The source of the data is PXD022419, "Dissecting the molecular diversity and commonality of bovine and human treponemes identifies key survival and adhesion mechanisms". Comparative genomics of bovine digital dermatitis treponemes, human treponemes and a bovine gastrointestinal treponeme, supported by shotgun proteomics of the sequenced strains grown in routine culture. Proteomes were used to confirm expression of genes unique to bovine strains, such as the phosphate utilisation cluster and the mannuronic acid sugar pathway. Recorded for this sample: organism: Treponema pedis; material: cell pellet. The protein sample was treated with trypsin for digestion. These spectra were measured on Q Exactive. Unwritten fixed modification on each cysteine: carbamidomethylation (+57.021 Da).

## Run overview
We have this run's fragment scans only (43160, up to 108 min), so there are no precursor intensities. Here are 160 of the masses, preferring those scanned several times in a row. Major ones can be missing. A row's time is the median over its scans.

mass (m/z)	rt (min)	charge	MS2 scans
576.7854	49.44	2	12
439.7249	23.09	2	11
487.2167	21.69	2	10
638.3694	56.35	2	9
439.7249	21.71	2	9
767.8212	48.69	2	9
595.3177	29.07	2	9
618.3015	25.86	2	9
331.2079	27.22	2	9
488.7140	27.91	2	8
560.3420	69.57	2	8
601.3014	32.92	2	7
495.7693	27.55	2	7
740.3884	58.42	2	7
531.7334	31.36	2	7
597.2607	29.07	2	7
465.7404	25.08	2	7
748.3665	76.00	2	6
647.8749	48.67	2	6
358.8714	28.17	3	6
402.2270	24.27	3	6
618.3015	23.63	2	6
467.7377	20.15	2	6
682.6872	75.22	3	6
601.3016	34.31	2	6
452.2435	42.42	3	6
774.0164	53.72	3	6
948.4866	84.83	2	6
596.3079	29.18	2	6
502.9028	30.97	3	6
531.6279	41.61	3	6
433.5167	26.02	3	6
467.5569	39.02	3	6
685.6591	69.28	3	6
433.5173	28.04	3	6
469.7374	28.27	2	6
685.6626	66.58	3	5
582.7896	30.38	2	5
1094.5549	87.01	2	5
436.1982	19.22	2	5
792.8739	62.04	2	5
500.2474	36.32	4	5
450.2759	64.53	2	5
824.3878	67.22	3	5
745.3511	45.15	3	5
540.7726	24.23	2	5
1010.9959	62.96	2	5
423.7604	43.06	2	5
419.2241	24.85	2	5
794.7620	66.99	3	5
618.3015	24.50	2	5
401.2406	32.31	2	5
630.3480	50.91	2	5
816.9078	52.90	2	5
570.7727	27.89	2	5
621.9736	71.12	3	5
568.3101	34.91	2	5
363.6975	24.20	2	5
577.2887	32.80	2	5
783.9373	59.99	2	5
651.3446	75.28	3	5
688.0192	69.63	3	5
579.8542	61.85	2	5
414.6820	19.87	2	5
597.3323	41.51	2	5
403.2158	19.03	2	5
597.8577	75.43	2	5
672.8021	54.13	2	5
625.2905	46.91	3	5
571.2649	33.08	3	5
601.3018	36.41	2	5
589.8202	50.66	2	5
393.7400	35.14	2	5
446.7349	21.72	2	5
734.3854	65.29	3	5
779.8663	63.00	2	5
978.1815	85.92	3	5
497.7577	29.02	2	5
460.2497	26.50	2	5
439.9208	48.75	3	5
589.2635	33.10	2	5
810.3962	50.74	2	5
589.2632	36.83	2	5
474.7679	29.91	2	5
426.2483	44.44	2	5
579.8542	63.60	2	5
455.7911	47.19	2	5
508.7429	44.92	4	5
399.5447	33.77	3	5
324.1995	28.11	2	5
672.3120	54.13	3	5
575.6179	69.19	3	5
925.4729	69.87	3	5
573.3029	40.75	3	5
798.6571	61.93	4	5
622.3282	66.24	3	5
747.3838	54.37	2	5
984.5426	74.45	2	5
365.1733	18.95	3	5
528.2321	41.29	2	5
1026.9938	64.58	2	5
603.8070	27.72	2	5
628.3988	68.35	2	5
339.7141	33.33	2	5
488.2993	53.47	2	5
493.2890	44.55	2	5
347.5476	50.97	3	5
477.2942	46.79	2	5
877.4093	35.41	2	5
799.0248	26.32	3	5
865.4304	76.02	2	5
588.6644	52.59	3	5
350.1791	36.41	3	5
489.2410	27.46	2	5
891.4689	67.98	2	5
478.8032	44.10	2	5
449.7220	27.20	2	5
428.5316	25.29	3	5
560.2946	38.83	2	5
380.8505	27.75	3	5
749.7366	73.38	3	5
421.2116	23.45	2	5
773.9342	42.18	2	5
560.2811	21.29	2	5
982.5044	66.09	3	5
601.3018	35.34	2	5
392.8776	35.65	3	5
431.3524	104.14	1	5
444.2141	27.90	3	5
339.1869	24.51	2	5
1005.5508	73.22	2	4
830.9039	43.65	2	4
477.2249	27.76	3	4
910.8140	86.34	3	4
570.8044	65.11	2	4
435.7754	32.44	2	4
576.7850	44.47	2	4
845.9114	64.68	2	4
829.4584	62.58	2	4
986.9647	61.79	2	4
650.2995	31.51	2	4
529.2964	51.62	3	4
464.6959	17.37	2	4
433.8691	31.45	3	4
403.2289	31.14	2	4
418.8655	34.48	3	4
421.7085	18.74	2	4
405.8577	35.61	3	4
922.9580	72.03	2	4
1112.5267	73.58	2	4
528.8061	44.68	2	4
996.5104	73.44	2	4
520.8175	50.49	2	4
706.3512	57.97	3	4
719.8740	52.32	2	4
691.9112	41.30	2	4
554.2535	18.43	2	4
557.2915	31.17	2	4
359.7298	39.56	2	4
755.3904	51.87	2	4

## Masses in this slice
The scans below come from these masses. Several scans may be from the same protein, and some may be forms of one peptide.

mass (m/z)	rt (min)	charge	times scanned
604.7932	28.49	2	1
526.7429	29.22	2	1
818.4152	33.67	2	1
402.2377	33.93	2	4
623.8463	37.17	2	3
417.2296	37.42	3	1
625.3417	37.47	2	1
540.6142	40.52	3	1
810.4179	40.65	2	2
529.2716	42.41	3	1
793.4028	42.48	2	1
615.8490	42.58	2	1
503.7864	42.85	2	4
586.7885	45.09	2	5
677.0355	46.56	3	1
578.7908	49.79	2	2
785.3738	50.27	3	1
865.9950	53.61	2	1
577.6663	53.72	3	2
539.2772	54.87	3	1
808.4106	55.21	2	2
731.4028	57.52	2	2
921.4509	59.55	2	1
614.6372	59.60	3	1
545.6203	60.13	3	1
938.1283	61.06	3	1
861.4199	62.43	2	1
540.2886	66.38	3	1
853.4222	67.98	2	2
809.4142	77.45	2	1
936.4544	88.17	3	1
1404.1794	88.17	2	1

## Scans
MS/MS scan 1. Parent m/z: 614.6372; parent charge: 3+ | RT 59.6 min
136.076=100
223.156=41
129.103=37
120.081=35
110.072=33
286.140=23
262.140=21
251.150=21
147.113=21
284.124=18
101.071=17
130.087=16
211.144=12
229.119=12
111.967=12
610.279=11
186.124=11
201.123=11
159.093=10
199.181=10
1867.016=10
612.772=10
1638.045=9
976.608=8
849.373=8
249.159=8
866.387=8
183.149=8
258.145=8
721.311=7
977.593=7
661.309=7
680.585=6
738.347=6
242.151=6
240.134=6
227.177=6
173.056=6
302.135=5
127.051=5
Peak assignments:
y(1): 147.113
y(2): 262.140
y(5): 610.279
y(6): 738.347
b(2): 173.056
b(3): 286.140
y(1)-18: 129.103
y(1)-17: 130.087
y(6)-17: 721.311
y(7)-17: 849.373
a(3): 258.145
int(LL-28): 199.181
int(DL-28): 201.123
int(LL): 227.177
int(DL): 229.119
int(LQ): 242.151
int(DSV-18): 284.124
int(DSV): 302.135
Q immonium: 101.071
F immonium: 120.081
Y immonium: 136.076
Possible identities: {"GDLLDSVYLQQNSFDK": "high, 90%"}
From: V-type ATP synthase alpha chain (atpA, S6A0N7, Treponema pedis)

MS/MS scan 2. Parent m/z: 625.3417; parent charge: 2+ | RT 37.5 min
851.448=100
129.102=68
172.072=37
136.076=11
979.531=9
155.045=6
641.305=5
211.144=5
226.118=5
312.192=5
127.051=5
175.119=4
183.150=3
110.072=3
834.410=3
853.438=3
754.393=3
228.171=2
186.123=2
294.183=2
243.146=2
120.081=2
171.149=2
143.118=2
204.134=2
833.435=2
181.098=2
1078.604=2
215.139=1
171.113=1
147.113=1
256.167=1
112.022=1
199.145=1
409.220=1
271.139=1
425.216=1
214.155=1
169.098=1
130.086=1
Peak assignments:
y(1): 175.119
y(3): 409.220
y(5): 641.305
y(6): 754.393
y(7): 851.448
y(8): 979.531
y(9): 1078.604
b(2): 172.072
b(3): 271.139
y(7)-18: 833.435
y(7)-17: 834.410
b(2)-17: 155.045
a(3): 243.146
int(PL-28): 183.150
int(PL): 211.144
int(LT): 215.139
int(VK): 228.171
int(PLT-18): 294.183
int(PLT): 312.192
F immonium: 120.081
Possible identities: {"GNVKPLTMSFR": "very high, 99%"}
From: V-type ATP synthase alpha chain (atpA, S6A0N7, Treponema pedis)

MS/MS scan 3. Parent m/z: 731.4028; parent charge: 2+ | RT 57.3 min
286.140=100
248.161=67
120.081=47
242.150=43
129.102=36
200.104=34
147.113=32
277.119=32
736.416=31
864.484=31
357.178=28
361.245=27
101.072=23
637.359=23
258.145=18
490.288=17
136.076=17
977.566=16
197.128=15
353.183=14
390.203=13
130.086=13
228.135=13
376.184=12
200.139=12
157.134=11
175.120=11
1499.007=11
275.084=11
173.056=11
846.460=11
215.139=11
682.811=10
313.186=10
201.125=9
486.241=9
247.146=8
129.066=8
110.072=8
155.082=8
Peak assignments:
y(1): 147.113
y(2): 248.161
y(3): 361.245
y(4): 490.288
y(5): 637.359
y(7): 864.484
y(8): 977.566
b(2): 173.056
b(3): 286.140
b(4): 357.178
y(1)-18: 129.102
y(1)-17: 130.086
a(3): 258.145
int(IT-18): 197.128
int(AQ): 200.104
int(QV-28): 200.139
int(IT): 215.139
int(QV): 228.135
int(QL): 242.150
int(VF): 247.146
int(FE): 277.119
int(IAQ): 313.186
int(FEI): 390.203
Q immonium: 101.072
F immonium: 120.081
Possible identities: {"GDIAQLQVFEITK": "very high, 99%"}
From: V-type ATP synthase alpha chain (atpA, S6A0N7, Treponema pedis)

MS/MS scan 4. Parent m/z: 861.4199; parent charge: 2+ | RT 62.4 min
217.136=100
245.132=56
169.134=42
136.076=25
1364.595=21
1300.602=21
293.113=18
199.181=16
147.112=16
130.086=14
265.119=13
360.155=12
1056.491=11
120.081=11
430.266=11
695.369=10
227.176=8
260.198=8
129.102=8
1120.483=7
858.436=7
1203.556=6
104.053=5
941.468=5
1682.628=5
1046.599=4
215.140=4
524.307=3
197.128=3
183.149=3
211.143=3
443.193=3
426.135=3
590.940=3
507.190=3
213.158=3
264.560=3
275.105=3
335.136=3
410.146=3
Peak assignments:
y(1): 147.112
y(2): 260.198
y(4): 524.307
y(6): 695.369
y(7): 858.436
y(9): 1120.483
y(11): 1364.595
b(2): 245.132
y(1)-18: 129.102
y(1)-17: 130.086
y(8)-64: 941.468
y(9)-64: 1056.491
a(2): 217.136
int(LP-28): 183.149
int(TL-18): 197.128
int(LP): 211.143
int(TL): 215.140
int(YT): 265.119
int(YGN): 335.136
int(PFD): 360.155
int(DM[+15.9949]Y): 426.135
int(PFDM[+15.9949]): 507.190
M immonium: 104.053
F immonium: 120.081
Y immonium: 136.076
Possible identities: {"IMLPFDM[+15.9949]YGNYTLK": "very high, 99%"}
From: V-type ATP synthase alpha chain (atpA, S6A0N7, Treponema pedis)

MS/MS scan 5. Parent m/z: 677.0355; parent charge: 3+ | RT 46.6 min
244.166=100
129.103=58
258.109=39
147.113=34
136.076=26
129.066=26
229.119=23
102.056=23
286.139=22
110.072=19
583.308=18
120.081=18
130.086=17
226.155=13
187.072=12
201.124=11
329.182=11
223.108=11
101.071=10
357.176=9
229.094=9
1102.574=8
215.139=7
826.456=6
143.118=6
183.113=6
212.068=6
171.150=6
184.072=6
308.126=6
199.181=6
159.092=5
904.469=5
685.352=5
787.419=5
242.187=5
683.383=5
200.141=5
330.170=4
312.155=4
Peak assignments:
y(1): 147.113
y(2): 244.166
y(7): 826.456
y(9): 1102.574
y(13)^2: 787.419
b(2): 129.066
b(3): 258.109
b(4): 357.176
y(1)-18: 129.103
y(1)-17: 130.086
y(2)-18: 226.155
a(2): 101.071
a(4): 329.182
int(GE): 187.072
int(EV-28): 201.124
int(TL): 215.139
int(EV): 229.119
int(LK): 242.187
int(GEV): 286.139
int(PELKD): 583.308
E immonium: 102.056
F immonium: 120.081
Possible identities: {"AGEVVETLKEFPELKDPK": "high, 90%"}
From: V-type ATP synthase alpha chain (atpA, S6A0N7, Treponema pedis)

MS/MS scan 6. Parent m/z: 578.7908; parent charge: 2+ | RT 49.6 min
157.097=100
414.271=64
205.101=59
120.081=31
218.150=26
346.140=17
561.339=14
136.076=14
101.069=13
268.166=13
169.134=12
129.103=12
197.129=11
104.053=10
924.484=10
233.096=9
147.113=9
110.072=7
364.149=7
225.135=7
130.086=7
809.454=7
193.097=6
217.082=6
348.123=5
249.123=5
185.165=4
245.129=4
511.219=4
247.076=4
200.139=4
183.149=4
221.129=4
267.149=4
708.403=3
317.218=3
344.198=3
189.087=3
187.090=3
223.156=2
Peak assignments:
y(1): 147.113
y(2): 218.150
y(3): 317.218
y(4): 414.271
y(5): 561.339
y(6): 708.403
y(7): 809.454
y(8): 924.484
b(2): 233.096
b(3): 348.123
y(1)-18: 129.103
y(1)-17: 130.086
y(2)-18: 200.139
a(2): 205.101
int(PV-28): 169.134
int(DT-28): 189.087
int(PV): 197.129
int(DT): 217.082
int(TF-28): 221.129
int(FP): 245.129
int(MD): 247.076
int(TF): 249.123
int(PVA): 268.166
int(FPV): 344.198
int(DTF-18): 346.140
int(DTF): 364.149
int(DTFF): 511.219
M immonium: 104.053
F immonium: 120.081
Possible identities: {"TMDTFFPVAK": "very high, 99%"}
From: V-type ATP synthase alpha chain (atpA, S6A0N7, Treponema pedis)

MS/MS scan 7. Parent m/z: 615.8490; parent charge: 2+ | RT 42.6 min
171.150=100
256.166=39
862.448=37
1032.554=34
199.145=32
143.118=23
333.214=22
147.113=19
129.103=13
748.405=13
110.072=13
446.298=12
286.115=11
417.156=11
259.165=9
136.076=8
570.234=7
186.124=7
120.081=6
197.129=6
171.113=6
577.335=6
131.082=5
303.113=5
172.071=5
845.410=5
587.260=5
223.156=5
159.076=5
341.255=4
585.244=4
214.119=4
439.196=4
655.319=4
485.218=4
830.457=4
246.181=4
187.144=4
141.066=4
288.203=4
Peak assignments:
y(1): 147.113
y(2): 246.181
y(3): 333.214
y(4): 446.298
y(5): 577.335
y(7): 748.405
y(8): 862.448
y(10): 1032.554
b(2): 199.145
b(3): 256.166
y(1)-18: 129.103
a(2): 171.150
int(GI-28): 143.118
int(GI): 171.113
int(NG): 172.071
int(NGN): 286.115
int(GNM): 303.113
int(NGNM): 417.156
Possible identities: {"VVGINGNMISVK": "very high, 99%"}
From: V-type ATP synthase alpha chain (atpA, S6A0N7, Treponema pedis)

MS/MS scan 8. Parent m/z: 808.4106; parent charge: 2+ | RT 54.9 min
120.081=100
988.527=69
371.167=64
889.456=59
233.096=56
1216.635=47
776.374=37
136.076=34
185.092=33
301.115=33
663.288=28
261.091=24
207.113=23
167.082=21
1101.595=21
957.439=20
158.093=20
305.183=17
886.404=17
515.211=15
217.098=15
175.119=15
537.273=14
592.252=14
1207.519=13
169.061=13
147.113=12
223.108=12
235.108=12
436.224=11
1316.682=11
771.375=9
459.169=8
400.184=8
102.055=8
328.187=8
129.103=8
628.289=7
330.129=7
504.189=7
Peak assignments:
y(1): 175.119
y(5): 592.252
y(6): 663.288
y(7): 776.374
y(8): 889.456
y(9): 988.527
y(11): 1216.635
b(3): 301.115
b(4): 400.184
b(5): 515.211
b(6): 628.289
y(4)-17: 504.189
y(8)-18^2: 436.224
b(2)-17: 169.061
a(2): 158.093
int(VDI): 328.187
int(DVD): 330.129
E immonium: 102.055
Possible identities: {"NADVDIVIIAACGER": "very high, 99%"}
From: V-type ATP synthase alpha chain (atpA, S6A0N7, Treponema pedis)
Another precursor seems to contribute: EMFSYADSFTMSAK, 2+, precursor 807.85. Ions: y(1) 147.113, b(2) 261.091, y(3) 305.183, y(5) 537.273, y(7) 771.375, y(8) 886.404, y(9) 957.439

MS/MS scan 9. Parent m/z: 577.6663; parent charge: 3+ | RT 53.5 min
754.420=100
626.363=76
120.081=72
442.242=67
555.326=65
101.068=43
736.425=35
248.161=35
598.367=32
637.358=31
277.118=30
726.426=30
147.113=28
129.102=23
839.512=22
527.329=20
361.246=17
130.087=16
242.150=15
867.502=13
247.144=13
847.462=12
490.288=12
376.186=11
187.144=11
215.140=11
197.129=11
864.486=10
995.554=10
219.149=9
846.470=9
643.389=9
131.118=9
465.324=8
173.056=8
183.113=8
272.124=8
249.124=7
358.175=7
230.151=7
Compared with scan 3, the neutral mass is about 269.19 Da heavier. Shared peaks include that scan's y(1), y(2), y(3), y(4), y(5) and y(7). Shifted by that mass: that scan's b(2) to 442.242 (b(4) here), b(3) to 555.326 (b(5) here), b(4) to 626.363 (b(6) here).
Peak assignments:
y(1): 147.113
y(2): 248.161
y(3): 361.246
y(4): 490.288
y(5): 637.358
y(6): 736.425
y(7): 864.486
b(4): 442.242
b(5): 555.326
b(6): 626.363
b(7): 754.420
b(8): 867.502
y(1)-18: 129.102
y(1)-17: 130.087
y(2)-18: 230.151
y(7)-18: 846.470
y(7)-17: 847.462
a(5): 527.329
a(6): 598.367
a(7): 726.426
a(8): 839.512
int(GD): 173.056
int(IT-28): 187.144
int(IT-18): 197.129
int(IT): 215.140
int(VF-28): 219.149
int(QL): 242.150
int(VF): 247.144
int(FE-28): 249.124
int(FE): 277.118
int(VFE-18): 358.175
int(VFE): 376.186
F immonium: 120.081
Possible identities: {"IRGDIAQLQVFEITK": "very high, 99%"}
From: V-type ATP synthase alpha chain (atpA, S6A0N7, Treponema pedis)

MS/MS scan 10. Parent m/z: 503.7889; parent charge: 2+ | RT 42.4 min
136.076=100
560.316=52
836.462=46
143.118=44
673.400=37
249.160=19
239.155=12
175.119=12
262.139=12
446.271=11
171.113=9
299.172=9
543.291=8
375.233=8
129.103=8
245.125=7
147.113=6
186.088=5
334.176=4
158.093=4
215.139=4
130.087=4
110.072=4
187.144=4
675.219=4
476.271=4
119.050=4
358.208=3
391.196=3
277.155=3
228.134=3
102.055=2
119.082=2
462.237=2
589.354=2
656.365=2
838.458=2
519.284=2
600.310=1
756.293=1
Peak assignments:
y(1): 175.119
y(3): 375.233
y(4): 446.271
y(5): 560.316
y(6): 673.400
y(7): 836.462
b(2): 171.113
b(3): 334.176
y(1)-17: 158.093
y(2)-17: 245.125
y(3)-17: 358.208
b(5)-18: 543.291
a(2): 143.118
int(NA): 186.088
int(LN): 228.134
int(IY-28): 249.160
int(IY): 277.155
int(LNA): 299.172
int(YLN): 391.196
int(YLNA): 462.237
Y immonium: 136.076
Possible identities: {"GIYLNALSR": "very high, 99%"}
From: V-type ATP synthase alpha chain (atpA, S6A0N7, Treponema pedis)

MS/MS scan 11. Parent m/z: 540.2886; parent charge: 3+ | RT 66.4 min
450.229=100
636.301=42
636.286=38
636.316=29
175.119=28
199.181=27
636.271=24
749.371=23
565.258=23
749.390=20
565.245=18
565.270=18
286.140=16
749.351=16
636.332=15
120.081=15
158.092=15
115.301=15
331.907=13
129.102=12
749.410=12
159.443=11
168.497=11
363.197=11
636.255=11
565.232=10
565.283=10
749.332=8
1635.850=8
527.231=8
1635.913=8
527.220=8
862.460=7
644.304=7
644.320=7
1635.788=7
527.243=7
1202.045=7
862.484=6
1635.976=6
Peak assignments:
y(1): 175.119
y(3): 363.197
y(4): 450.229
y(5): 565.258
y(6): 636.301
y(7): 749.371
y(8): 862.460
b(6): 644.304
y(1)-17: 158.092
b(5)-18: 527.231
int(GLD): 286.140
Possible identities: {"QMGLDVLLLADSTSR": "very high, 99%"}
From: V-type ATP synthase alpha chain (atpA, S6A0N7, Treponema pedis)

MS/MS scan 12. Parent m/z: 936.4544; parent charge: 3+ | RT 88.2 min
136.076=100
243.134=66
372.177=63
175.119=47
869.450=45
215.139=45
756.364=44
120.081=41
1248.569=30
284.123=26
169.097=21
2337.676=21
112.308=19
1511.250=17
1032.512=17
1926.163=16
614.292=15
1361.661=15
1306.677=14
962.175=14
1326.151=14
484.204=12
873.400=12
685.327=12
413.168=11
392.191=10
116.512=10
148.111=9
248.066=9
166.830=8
Peak assignments:
y(1): 175.119
y(4): 614.292
y(5): 685.327
y(6): 756.364
y(7): 869.450
y(8): 1032.512
y(10): 1248.569
y(11): 1361.661
b(2): 243.134
b(3): 372.177
a(2): 215.139
int(PA): 169.097
int(PGE): 284.123
int(PGEE): 413.168
int(PGEEA): 484.204
F immonium: 120.081
Y immonium: 136.076
Possible identities: {"LEEIPGEEAFPAYLESYIAAFYER": "high, 90%"}
From: V-type ATP synthase alpha chain (atpA, S6A0N7, Treponema pedis)

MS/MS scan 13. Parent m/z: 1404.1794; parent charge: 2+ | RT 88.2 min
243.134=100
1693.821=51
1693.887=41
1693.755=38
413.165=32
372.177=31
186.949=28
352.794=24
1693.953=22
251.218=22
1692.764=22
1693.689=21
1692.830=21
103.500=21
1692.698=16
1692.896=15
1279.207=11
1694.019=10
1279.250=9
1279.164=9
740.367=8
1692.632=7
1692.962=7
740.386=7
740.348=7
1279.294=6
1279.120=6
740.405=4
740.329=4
Peak assignments:
y(14): 1692.830
b(2): 243.134
b(3): 372.177
int(PGEE): 413.165
Possible identities: {"LEEIPGEEAFPAYLESYIAAFYER": "low, 60%", "another sequence or form": "low, 40%"}
From: V-type ATP synthase alpha chain (atpA, S6A0N7, Treponema pedis), if the peptide is right

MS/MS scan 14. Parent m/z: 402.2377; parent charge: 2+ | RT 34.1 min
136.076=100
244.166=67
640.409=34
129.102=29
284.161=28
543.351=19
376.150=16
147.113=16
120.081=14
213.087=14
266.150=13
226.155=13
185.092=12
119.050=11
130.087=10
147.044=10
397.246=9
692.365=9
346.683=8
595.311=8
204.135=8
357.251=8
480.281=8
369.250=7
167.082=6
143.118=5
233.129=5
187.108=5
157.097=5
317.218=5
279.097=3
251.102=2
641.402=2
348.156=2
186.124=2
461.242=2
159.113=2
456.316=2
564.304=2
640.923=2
Peak assignments:
y(1): 147.113
y(2): 244.166
y(3): 357.251
y(4): 456.316
y(5): 543.351
y(6): 640.409
b(3): 348.156
y(1)-18: 129.102
y(1)-17: 130.087
y(2)-18: 226.155
a(2): 233.129
int(PS-28): 157.097
int(SV-28): 159.113
int(PS-18): 167.082
int(PS): 185.092
int(SV): 187.108
int(PSV-18): 266.150
int(PSV): 284.161
int(PSVL): 397.246
Y immonium: 136.076
Possible identities: {"YPSVLPK": "very high, 99%"}
From: V-type ATP synthase alpha chain (atpA, S6A0N7, Treponema pedis)

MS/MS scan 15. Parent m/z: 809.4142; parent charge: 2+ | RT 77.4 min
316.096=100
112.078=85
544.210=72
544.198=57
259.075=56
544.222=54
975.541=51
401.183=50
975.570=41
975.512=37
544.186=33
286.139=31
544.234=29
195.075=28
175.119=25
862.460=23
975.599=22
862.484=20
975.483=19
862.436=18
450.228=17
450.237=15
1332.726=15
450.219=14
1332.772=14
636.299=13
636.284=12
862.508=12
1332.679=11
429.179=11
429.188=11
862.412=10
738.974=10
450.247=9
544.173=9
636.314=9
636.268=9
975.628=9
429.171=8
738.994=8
Compared with scan 11, this peptide measures about 1.03 Da lighter. Shared peaks include that scan's y(1), y(4), y(6) and y(8).
Peak assignments:
y(1): 175.119
y(4): 450.228
y(6): 636.299
y(8): 862.460
y(9): 975.541
b(2): 259.075
b(3): 316.096
b(4): 429.179
b(5): 544.210
b(2)-64: 195.075
a(4): 401.183
int(GLD): 286.139
Possible identities: {"[-17.0265]-QM[+15.9949]GLDVLLLADSTSR": "very high, 99%"}
From: V-type ATP synthase alpha chain (atpA, S6A0N7, Treponema pedis)

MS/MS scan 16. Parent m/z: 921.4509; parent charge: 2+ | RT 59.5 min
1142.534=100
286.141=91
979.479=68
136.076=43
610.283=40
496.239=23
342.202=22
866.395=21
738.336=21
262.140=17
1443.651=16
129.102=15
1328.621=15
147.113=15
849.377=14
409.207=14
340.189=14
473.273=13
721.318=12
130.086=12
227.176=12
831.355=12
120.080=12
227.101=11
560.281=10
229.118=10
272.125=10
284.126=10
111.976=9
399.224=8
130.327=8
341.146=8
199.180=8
Same neutral mass as scan 1, at another charge and at about the same time. Shared peaks include scan 1's b(3), y(1), y(2), y(5) and y(6).
Peak assignments:
y(1): 147.113
y(2): 262.140
y(3): 409.207
y(4): 496.239
y(5): 610.283
y(6): 738.336
y(7): 866.395
y(8): 979.479
y(9): 1142.534
y(12): 1443.651
b(3): 286.141
b(4): 399.224
y(1)-18: 129.102
y(1)-17: 130.086
y(6)-17: 721.318
y(7)-17: 849.377
int(LL-28): 199.180
int(LL): 227.176
int(DL): 229.118
int(DLL): 342.202
F immonium: 120.080
Y immonium: 136.076
Possible identities: {"GDLLDSVYLQQNSFDK": "very high, 99%"}
From: V-type ATP synthase alpha chain (atpA, S6A0N7, Treponema pedis)

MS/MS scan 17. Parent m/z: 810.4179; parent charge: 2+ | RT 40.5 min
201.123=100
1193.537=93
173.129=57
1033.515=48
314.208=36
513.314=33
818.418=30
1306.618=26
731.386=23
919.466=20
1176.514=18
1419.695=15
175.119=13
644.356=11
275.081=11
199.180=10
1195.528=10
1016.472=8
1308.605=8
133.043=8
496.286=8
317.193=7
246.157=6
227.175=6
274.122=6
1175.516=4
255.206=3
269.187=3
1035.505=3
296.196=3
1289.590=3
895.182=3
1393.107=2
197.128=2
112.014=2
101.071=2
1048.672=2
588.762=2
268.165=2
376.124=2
Peak assignments:
y(1): 175.119
y(2): 246.157
y(3): 317.193
y(5): 513.314
y(6): 644.356
y(7): 731.386
y(8): 818.418
y(9): 919.466
y(10): 1033.515
y(11): 1193.537
y(12): 1306.618
y(13): 1419.695
b(2): 201.123
b(3): 314.208
y(5)-17: 496.286
y(10)-17: 1016.472
y(11)-18: 1175.516
y(11)-17: 1176.514
y(11)-17^2: 588.762
y(12)-17: 1289.590
b(3)-18: 296.196
a(2): 173.129
int(PV): 197.128
int(II-28): 199.180
int(II): 227.175
int(PVA): 268.165
int(IC): 274.122
int(CN): 275.081
C(cam) immonium: 133.043
Possible identities: {"TVIICNTSSMPVAAR": "very high, 99%"}
From: V-type ATP synthase alpha chain (atpA, S6A0N7, Treponema pedis)

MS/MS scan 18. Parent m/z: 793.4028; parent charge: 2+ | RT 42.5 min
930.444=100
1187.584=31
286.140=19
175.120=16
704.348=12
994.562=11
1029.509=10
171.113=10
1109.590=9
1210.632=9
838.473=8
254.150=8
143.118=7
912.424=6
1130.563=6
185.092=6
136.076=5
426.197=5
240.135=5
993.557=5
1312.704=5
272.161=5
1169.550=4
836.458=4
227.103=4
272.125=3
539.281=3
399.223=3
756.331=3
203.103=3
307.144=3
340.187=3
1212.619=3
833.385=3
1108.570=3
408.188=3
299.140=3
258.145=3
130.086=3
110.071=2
Peak assignments:
y(1): 175.120
y(6): 704.348
y(7): 833.385
y(8): 930.444
y(9): 1029.509
y(10): 1130.563
y(11): 1187.584
b(3): 286.140
b(4): 399.223
y(7)-18^2: 408.188
y(8)-18: 912.424
b(6)-18: 539.281
a(3): 258.145
int(LG-28): 143.118
int(LG): 171.113
int(PE): 227.103
int(LGT-18): 254.150
int(LGT): 272.161
H immonium: 110.071
Possible identities: {"GDILGTVPEGSFTHR": "very high, 98%"}
From: V-type ATP synthase alpha chain (atpA, S6A0N7, Treponema pedis)

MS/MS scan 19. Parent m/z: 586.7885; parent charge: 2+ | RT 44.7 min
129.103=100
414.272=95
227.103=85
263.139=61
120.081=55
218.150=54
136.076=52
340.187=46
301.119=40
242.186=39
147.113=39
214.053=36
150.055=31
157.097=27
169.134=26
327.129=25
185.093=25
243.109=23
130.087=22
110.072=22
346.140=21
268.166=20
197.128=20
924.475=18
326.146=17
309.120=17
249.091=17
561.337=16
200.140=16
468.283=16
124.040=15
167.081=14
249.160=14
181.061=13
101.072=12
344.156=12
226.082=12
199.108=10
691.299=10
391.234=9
Compared with scan 6, this peptide measures about 16.00 Da heavier. Shared peaks include that scan's y(1), y(2), y(4), y(5) and y(8). Shifted by that mass: scan 6's b(2) to 249.091.
Peak assignments:
y(1): 147.113
y(2): 218.150
y(4): 414.272
y(5): 561.337
y(8): 924.475
b(2): 249.091
y(1)-18: 129.103
y(1)-17: 130.087
y(2)-18: 200.140
b(2)-64: 185.093
int(PVA): 268.166
F immonium: 120.081
Possible identities: {"TM[+15.9949]DTFFPVAK": "very high, 99%"}
From: V-type ATP synthase alpha chain (atpA, S6A0N7, Treponema pedis)

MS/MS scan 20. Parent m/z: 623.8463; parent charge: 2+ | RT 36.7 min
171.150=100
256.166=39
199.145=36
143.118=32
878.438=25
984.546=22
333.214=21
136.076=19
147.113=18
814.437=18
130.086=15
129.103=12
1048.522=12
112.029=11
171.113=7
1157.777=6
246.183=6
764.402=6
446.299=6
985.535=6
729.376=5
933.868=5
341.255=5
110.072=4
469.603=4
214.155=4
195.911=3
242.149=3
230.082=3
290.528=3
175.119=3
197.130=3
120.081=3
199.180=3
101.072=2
Compared with scan 7, this peptide measures about 15.99 Da heavier. The peaks in common include scan 7's b(2), b(3), y(1), y(2), y(3) and y(4). Moved by the same mass: that scan's y(7) to 764.402, y(8) to 878.438.
Peak assignments:
y(1): 147.113
y(2): 246.183
y(3): 333.214
y(4): 446.299
y(7): 764.402
y(8): 878.438
b(2): 199.145
b(3): 256.166
y(1)-18: 129.103
y(1)-17: 130.086
y(10)-64: 984.546
a(2): 171.150
int(GI-28): 143.118
int(GI): 171.113
Possible identities: {"VVGINGNM[+15.9949]ISVK": "very high, 99%"}
From: V-type ATP synthase alpha chain (atpA, S6A0N7, Treponema pedis)

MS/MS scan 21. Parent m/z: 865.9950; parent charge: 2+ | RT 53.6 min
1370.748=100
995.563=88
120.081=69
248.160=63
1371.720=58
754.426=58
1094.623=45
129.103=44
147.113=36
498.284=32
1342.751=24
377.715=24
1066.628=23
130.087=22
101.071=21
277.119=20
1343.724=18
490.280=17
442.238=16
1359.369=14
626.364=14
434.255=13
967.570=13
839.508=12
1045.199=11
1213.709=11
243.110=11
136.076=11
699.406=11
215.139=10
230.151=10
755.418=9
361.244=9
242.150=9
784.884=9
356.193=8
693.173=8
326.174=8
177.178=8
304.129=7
The same neutral mass as scan 9, in a different charge state and at about the same time. Recurring here: scan 9's b(4), b(6), b(7), y(1), y(2), y(3) and y(4).
Peak assignments:
y(1): 147.113
y(2): 248.160
y(3): 361.244
y(4): 490.280
b(4): 442.238
b(6): 626.364
b(7): 754.426
b(7)^2: 377.715
b(8)^2: 434.255
b(9): 995.563
b(9)^2: 498.284
b(10): 1094.623
b(12): 1370.748
y(1)-18: 129.103
y(1)-17: 130.087
y(2)-18: 230.151
a(9): 967.570
a(10): 1066.628
a(12): 1342.751
int(IT): 215.139
int(QL): 242.150
int(FE): 277.119
Q immonium: 101.071
F immonium: 120.081
Possible identities: {"IRGDIAQLQVFEITK": "very high, 99%"}
From: V-type ATP synthase alpha chain (atpA, S6A0N7, Treponema pedis)

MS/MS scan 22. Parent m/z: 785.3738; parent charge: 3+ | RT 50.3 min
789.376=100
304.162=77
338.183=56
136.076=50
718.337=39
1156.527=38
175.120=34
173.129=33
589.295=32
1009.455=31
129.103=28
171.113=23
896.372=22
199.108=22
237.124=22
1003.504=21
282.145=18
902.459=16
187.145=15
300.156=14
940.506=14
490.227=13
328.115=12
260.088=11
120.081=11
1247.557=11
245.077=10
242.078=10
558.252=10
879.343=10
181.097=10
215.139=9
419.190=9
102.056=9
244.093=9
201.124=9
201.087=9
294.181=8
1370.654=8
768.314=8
Peak assignments:
y(1): 175.120
y(2): 304.162
y(3): 419.190
y(4): 490.227
y(5): 589.295
y(6): 718.337
y(7): 789.376
y(8): 902.459
y(9): 1003.504
b(2): 201.124
a(2): 173.129
int(VA): 171.113
int(TI-28): 187.145
int(AE): 201.087
int(TI): 215.139
int(NE): 244.093
int(DE): 245.077
E immonium: 102.056
Y immonium: 136.076
Possible identities: {"SIKNEGEYSVDETIAEVADER": "very high, 99%"}
From: V-type ATP synthase alpha chain (atpA, S6A0N7, Treponema pedis)
Another precursor seems to contribute: TPTLFIQADEDYR, 2+, precursor 784.88. Ions: b(2) 199.108, b(3) 300.156, y(2) 338.183, y(6) 768.314, y(7) 896.372, y(8) 1009.455, y(9) 1156.527, y(11) 1370.654

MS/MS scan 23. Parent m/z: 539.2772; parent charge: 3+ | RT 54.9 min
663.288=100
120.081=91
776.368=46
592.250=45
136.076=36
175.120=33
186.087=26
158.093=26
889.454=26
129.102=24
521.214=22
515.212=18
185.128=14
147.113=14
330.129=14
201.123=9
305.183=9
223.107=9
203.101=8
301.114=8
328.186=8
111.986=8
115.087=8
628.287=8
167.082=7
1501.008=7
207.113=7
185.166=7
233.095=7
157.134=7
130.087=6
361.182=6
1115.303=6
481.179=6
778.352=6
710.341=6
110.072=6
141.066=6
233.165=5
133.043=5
The same neutral mass as scan 8, in a different charge state and at about the same time. Shared peaks include scan 8's b(3), b(5), b(6), y(1), y(5), y(6), y(7) and y(8).
Peak assignments:
y(1): 175.120
y(3): 361.182
y(4): 521.214
y(5): 592.250
y(6): 663.288
y(7): 776.368
y(8): 889.454
b(2): 186.087
b(3): 301.114
b(5): 515.212
b(6): 628.287
b(7)-17: 710.341
a(2): 158.093
int(IA-28): 157.134
int(IA): 185.128
int(VDI): 328.186
int(DVD): 330.129
C(cam) immonium: 133.043
Possible identities: {"NADVDIVIIAACGER": "very high, 99%"}
From: V-type ATP synthase alpha chain (atpA, S6A0N7, Treponema pedis)

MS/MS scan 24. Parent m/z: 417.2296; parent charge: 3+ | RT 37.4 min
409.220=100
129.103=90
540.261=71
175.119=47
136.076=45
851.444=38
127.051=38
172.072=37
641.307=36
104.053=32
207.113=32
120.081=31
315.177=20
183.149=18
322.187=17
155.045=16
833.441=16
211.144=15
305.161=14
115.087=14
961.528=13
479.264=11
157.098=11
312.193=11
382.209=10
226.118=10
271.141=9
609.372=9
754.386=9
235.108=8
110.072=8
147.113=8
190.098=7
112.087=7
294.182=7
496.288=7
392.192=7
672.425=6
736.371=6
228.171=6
Same neutral mass as scan 2, in a different charge state and at about the same time. The peaks in common include that scan's b(2), b(3), y(1), y(3), y(5), y(6) and y(7).
Peak assignments:
y(1): 175.119
y(2): 322.187
y(3): 409.220
y(4): 540.261
y(5): 641.307
y(6): 754.386
y(7): 851.444
b(2): 172.072
b(3): 271.141
b(5): 496.288
b(6): 609.372
y(2)-17: 305.161
y(3)-17: 392.192
y(7)-18: 833.441
y(8)-18: 961.528
b(2)-17: 155.045
b(4)-17: 382.209
b(5)-17: 479.264
int(PL-28): 183.149
int(SF-28): 207.113
int(PL): 211.144
int(VK): 228.171
int(SF): 235.108
int(PLT-18): 294.182
int(PLT): 312.193
M immonium: 104.053
R-17 immonium: 112.087
F immonium: 120.081
Possible identities: {"GNVKPLTMSFR": "very high, 99%"}
From: V-type ATP synthase alpha chain (atpA, S6A0N7, Treponema pedis)

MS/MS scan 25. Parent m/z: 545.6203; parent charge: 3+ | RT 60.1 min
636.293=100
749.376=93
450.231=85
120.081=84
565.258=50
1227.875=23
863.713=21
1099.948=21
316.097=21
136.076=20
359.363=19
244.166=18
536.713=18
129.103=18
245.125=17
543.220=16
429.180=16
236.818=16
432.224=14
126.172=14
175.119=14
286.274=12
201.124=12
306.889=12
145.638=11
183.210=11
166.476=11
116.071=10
Relative to scan 11, the neutral mass is about 16.00 Da heavier. Recurring here: that scan's y(1), y(4), y(5), y(6) and y(7).
Peak assignments:
y(1): 175.119
y(4): 450.231
y(5): 565.258
y(6): 636.293
y(7): 749.376
y(2)-17: 245.125
y(4)-18: 432.224
b(3)-17: 316.097
b(4)-17: 429.180
b(5)-18: 543.220
Possible identities: {"QM[+15.9949]GLDVLLLADSTSR": "high, 90%"}
From: V-type ATP synthase alpha chain (atpA, S6A0N7, Treponema pedis)

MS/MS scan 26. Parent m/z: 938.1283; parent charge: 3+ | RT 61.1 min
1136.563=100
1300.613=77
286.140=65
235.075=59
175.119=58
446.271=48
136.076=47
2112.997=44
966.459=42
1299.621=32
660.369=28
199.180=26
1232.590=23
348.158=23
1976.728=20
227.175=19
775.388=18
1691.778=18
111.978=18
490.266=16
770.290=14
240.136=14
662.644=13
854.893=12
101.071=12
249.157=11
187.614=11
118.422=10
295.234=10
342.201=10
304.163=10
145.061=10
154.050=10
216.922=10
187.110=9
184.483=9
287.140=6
Relative to scan 16, the neutral mass is about 970.48 Da heavier. Shared peaks include that scan's b(3). Moved by the same mass: scan 16's y(2) to 1232.590 (y(11) here), y(9) to 2112.997 (y(18) here).
Peak assignments:
y(1): 175.119
y(2): 304.163
y(4): 490.266
y(6): 660.369
y(7): 775.388
y(11): 1232.590
y(18): 2112.997
b(3): 286.140
y(2)-17: 287.140
y(15)-17: 1691.778
y(17)-18^2: 966.459
a(2): 145.061
int(DLL): 342.201
Q immonium: 101.071
Y immonium: 136.076
Possible identities: {"GDLLDSVYLQQNSFDKVDDAVSVER": "high, 90%"}
From: V-type ATP synthase alpha chain (atpA, S6A0N7, Treponema pedis)

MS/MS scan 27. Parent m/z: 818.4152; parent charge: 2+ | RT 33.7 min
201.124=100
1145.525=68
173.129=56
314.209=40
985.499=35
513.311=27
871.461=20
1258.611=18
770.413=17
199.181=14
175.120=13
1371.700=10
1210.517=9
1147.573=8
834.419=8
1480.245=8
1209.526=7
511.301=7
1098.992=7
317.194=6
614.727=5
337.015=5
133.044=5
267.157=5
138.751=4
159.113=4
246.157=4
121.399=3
Relative to scan 17, the neutral mass is about 15.99 Da heavier. Shared peaks include that scan's b(2), b(3), y(1), y(2), y(3) and y(5). Moved by the same mass: that scan's y(8) to 834.419, y(11) to 1209.526.
Peak assignments:
y(1): 175.120
y(2): 246.157
y(3): 317.194
y(5): 513.311
y(8): 834.419
y(11): 1209.526
b(2): 201.124
b(3): 314.209
y(8)-64: 770.413
y(9)-64: 871.461
y(13)-64: 1371.700
a(2): 173.129
C(cam) immonium: 133.044
Possible identities: {"TVIICNTSSM[+15.9949]PVAAR": "very high, 99%"}
From: V-type ATP synthase alpha chain (atpA, S6A0N7, Treponema pedis)

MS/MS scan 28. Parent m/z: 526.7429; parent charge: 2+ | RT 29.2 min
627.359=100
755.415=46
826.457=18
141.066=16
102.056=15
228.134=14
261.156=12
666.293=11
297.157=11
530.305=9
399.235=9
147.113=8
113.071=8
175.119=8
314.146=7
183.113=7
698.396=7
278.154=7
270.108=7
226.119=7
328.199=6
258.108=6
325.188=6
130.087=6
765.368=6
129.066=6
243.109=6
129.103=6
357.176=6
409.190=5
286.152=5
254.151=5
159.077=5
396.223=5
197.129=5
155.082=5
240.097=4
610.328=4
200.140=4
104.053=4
Peak assignments:
y(1): 147.113
y(2): 278.154
y(3): 409.190
y(5): 666.293
y(6): 765.368
b(2): 159.077
y(1)-18: 129.103
y(1)-17: 130.087
b(2)-18: 141.066
b(3)-18: 270.108
E immonium: 102.056
M immonium: 104.053
Possible identities: {"GTEVEQMMK": "very high, 99%"}
From: V-type ATP synthase alpha chain (atpA, S6A0N7, Treponema pedis)
Another precursor seems to contribute: GGIAGAPGAAVGR, 2+, precursor 527.30. Ions: y(1) 175.119, b(3) 228.134, y(6) 530.305, y(7) 627.359, y(8) 698.396, y(9) 755.415, y(10) 826.457

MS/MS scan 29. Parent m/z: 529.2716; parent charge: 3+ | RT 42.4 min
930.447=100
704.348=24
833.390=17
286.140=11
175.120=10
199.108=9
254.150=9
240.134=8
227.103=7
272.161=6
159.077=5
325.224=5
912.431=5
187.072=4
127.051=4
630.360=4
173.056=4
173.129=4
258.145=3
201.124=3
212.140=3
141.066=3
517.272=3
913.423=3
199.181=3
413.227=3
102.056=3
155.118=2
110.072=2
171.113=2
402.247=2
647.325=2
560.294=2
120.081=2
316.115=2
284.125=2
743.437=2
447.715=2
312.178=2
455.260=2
Same neutral mass as scan 18, at another charge and at about the same time. Shared peaks include that scan's b(3), y(1), y(6), y(7) and y(8).
Peak assignments:
y(1): 175.120
y(2): 312.178
y(3): 413.227
y(4): 560.294
y(5): 647.325
y(6): 704.348
y(7): 833.390
y(8): 930.447
b(2): 173.056
b(3): 286.140
y(8)-18: 912.431
y(8)-17: 913.423
a(3): 258.145
int(GT-18): 141.066
int(GT): 159.077
int(LG): 171.113
int(TV-28): 173.129
int(EG): 187.072
int(PE-28): 199.108
int(TV): 201.124
int(PE): 227.103
int(LGT-18): 254.150
int(LGT): 272.161
int(PEG): 284.125
E immonium: 102.056
H immonium: 110.072
F immonium: 120.081
Possible identities: {"GDILGTVPEGSFTHR": "very high, 99%"}
From: V-type ATP synthase alpha chain (atpA, S6A0N7, Treponema pedis)

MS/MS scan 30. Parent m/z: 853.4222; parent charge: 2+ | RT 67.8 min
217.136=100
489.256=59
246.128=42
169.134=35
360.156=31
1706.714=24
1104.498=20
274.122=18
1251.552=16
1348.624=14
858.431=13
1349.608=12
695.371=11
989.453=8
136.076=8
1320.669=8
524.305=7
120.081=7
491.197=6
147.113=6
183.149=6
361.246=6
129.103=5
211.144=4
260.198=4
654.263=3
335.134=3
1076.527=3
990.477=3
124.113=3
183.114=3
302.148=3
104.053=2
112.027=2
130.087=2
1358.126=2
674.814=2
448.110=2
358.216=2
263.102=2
Relative to scan 4, this peptide measures about 16.00 Da lighter. The peaks in common include that scan's y(1), y(2), y(4), y(6) and y(7). Shifted by that mass: scan 4's y(9) to 1104.498, y(11) to 1348.624.
Peak assignments:
y(1): 147.113
y(2): 260.198
y(3): 361.246
y(4): 524.305
y(6): 695.371
y(7): 858.431
y(9): 1104.498
y(10): 1251.552
y(11): 1348.624
y(11)^2: 674.814
b(3): 358.216
y(1)-18: 129.103
y(1)-17: 130.087
a(2): 217.136
int(LP-28): 183.149
int(LP): 211.144
int(FD): 263.102
int(YGN): 335.134
int(PFD): 360.156
int(MLPF): 489.256
int(PFDM): 491.197
M immonium: 104.053
F immonium: 120.081
Y immonium: 136.076
Possible identities: {"IMLPFDMYGNYTLK": "very high, 99%"}
From: V-type ATP synthase alpha chain (atpA, S6A0N7, Treponema pedis)

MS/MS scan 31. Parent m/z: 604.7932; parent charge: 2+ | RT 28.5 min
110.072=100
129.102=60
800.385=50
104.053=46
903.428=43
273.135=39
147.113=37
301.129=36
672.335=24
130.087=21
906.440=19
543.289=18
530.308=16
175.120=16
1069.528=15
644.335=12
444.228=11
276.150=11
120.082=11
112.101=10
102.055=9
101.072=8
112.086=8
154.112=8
Peak assignments:
y(1): 147.113
b(4): 444.228
b(5): 543.289
b(6): 672.335
b(7): 800.385
y(1)-18: 129.102
y(1)-17: 130.087
a(6): 644.335
Q immonium: 101.072
E immonium: 102.055
M immonium: 104.053
R-17 immonium: 112.086
Possible identities: {"RGTEVEQMMK": "very high, 99%"}
From: V-type ATP synthase alpha chain (atpA, S6A0N7, Treponema pedis)

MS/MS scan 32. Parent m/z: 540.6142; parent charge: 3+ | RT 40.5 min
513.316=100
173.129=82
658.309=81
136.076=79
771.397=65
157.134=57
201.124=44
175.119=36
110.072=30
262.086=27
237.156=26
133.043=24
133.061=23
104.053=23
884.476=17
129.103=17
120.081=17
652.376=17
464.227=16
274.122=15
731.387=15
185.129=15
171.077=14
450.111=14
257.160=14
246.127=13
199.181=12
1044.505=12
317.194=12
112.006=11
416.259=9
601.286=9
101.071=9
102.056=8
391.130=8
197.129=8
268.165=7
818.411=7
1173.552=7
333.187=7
The same neutral mass as scan 17, at another charge and at about the same time. Shared peaks include that scan's b(2), y(1), y(3), y(5), y(7) and y(8).
Peak assignments:
y(1): 175.119
y(3): 317.194
y(4): 416.259
y(5): 513.316
y(5)^2: 257.160
y(7): 731.387
y(8): 818.411
b(2): 201.124
a(2): 173.129
int(PVA): 268.165
M immonium: 104.053
C(cam) immonium: 133.043
Possible identities: {"TVIICNTSSMPVAAR": "very high, 99%"}
From: V-type ATP synthase alpha chain (atpA, S6A0N7, Treponema pedis)
Another precursor seems to contribute: ALTCECIIGHMASR, 3+, precursor 540.26. Ions: b(2) 185.129, y(3) 333.187, y(4) 464.227, y(5) 601.286, y(6) 658.309, y(7) 771.397, y(8) 884.476, y(9) 1044.505, y(10) 1173.552

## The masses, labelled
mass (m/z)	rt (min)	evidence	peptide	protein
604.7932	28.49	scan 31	RGTEVEQMMK	atpA
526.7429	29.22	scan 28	GTEVEQMMK	atpA
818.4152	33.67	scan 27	TVIICNTSSM[+15.9949]PVAAR	atpA
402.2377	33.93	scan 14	YPSVLPK	atpA
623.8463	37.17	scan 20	VVGINGNM[+15.9949]ISVK	atpA
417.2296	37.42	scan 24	GNVKPLTMSFR	atpA
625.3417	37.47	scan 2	GNVKPLTMSFR	atpA
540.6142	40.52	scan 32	TVIICNTSSMPVAAR	atpA
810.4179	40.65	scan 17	TVIICNTSSMPVAAR	atpA
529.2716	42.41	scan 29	GDILGTVPEGSFTHR	atpA
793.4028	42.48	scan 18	GDILGTVPEGSFTHR	atpA
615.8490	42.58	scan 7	VVGINGNMISVK	atpA
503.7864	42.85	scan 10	GIYLNALSR	atpA
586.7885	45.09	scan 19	TM[+15.9949]DTFFPVAK	atpA
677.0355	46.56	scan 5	AGEVVETLKEFPELKDPK	atpA
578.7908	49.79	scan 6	TMDTFFPVAK	atpA
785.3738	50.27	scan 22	SIKNEGEYSVDETIAEVADER	atpA
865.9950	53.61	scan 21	IRGDIAQLQVFEITK	atpA
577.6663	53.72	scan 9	IRGDIAQLQVFEITK	atpA
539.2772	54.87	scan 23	NADVDIVIIAACGER	atpA
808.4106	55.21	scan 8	NADVDIVIIAACGER	atpA
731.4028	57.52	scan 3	GDIAQLQVFEITK	atpA
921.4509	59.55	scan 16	GDLLDSVYLQQNSFDK	atpA
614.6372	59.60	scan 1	GDLLDSVYLQQNSFDK	atpA
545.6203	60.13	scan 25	QM[+15.9949]GLDVLLLADSTSR	atpA
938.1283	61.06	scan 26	GDLLDSVYLQQNSFDKVDDAVSVER	atpA
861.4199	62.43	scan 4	IMLPFDM[+15.9949]YGNYTLK	atpA
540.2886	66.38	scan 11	QMGLDVLLLADSTSR	atpA
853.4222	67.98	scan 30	IMLPFDMYGNYTLK	atpA
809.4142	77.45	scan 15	[-17.0265]-QM[+15.9949]GLDVLLLADSTSR	atpA
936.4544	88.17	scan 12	LEEIPGEEAFPAYLESYIAAFYER	atpA
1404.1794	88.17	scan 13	LEEIPGEEAFPAYLESYIAAFYER (uncertain)	atpA, if the peptide is right

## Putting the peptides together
- Scans 1, 2, 3, 4, 5, 6, 7, 8, 9, 10, 11, 12, 14, 15, 16, 17, 18, 19, 20, 21, 22, 23, 24, 25, 26, 27, 28, 29, 30, 31 and 32: 19 peptides of V-type ATP synthase alpha chain (atpA, S6A0N7, Treponema pedis). These scans cover residues 8-19, 46-60, 109-117, 136-196, 222-231, 255-287, 296-310, 326-340, 352-375, 442-448, 460-469 and 487-511 of its 591 residues. Scan 13 may belong here too.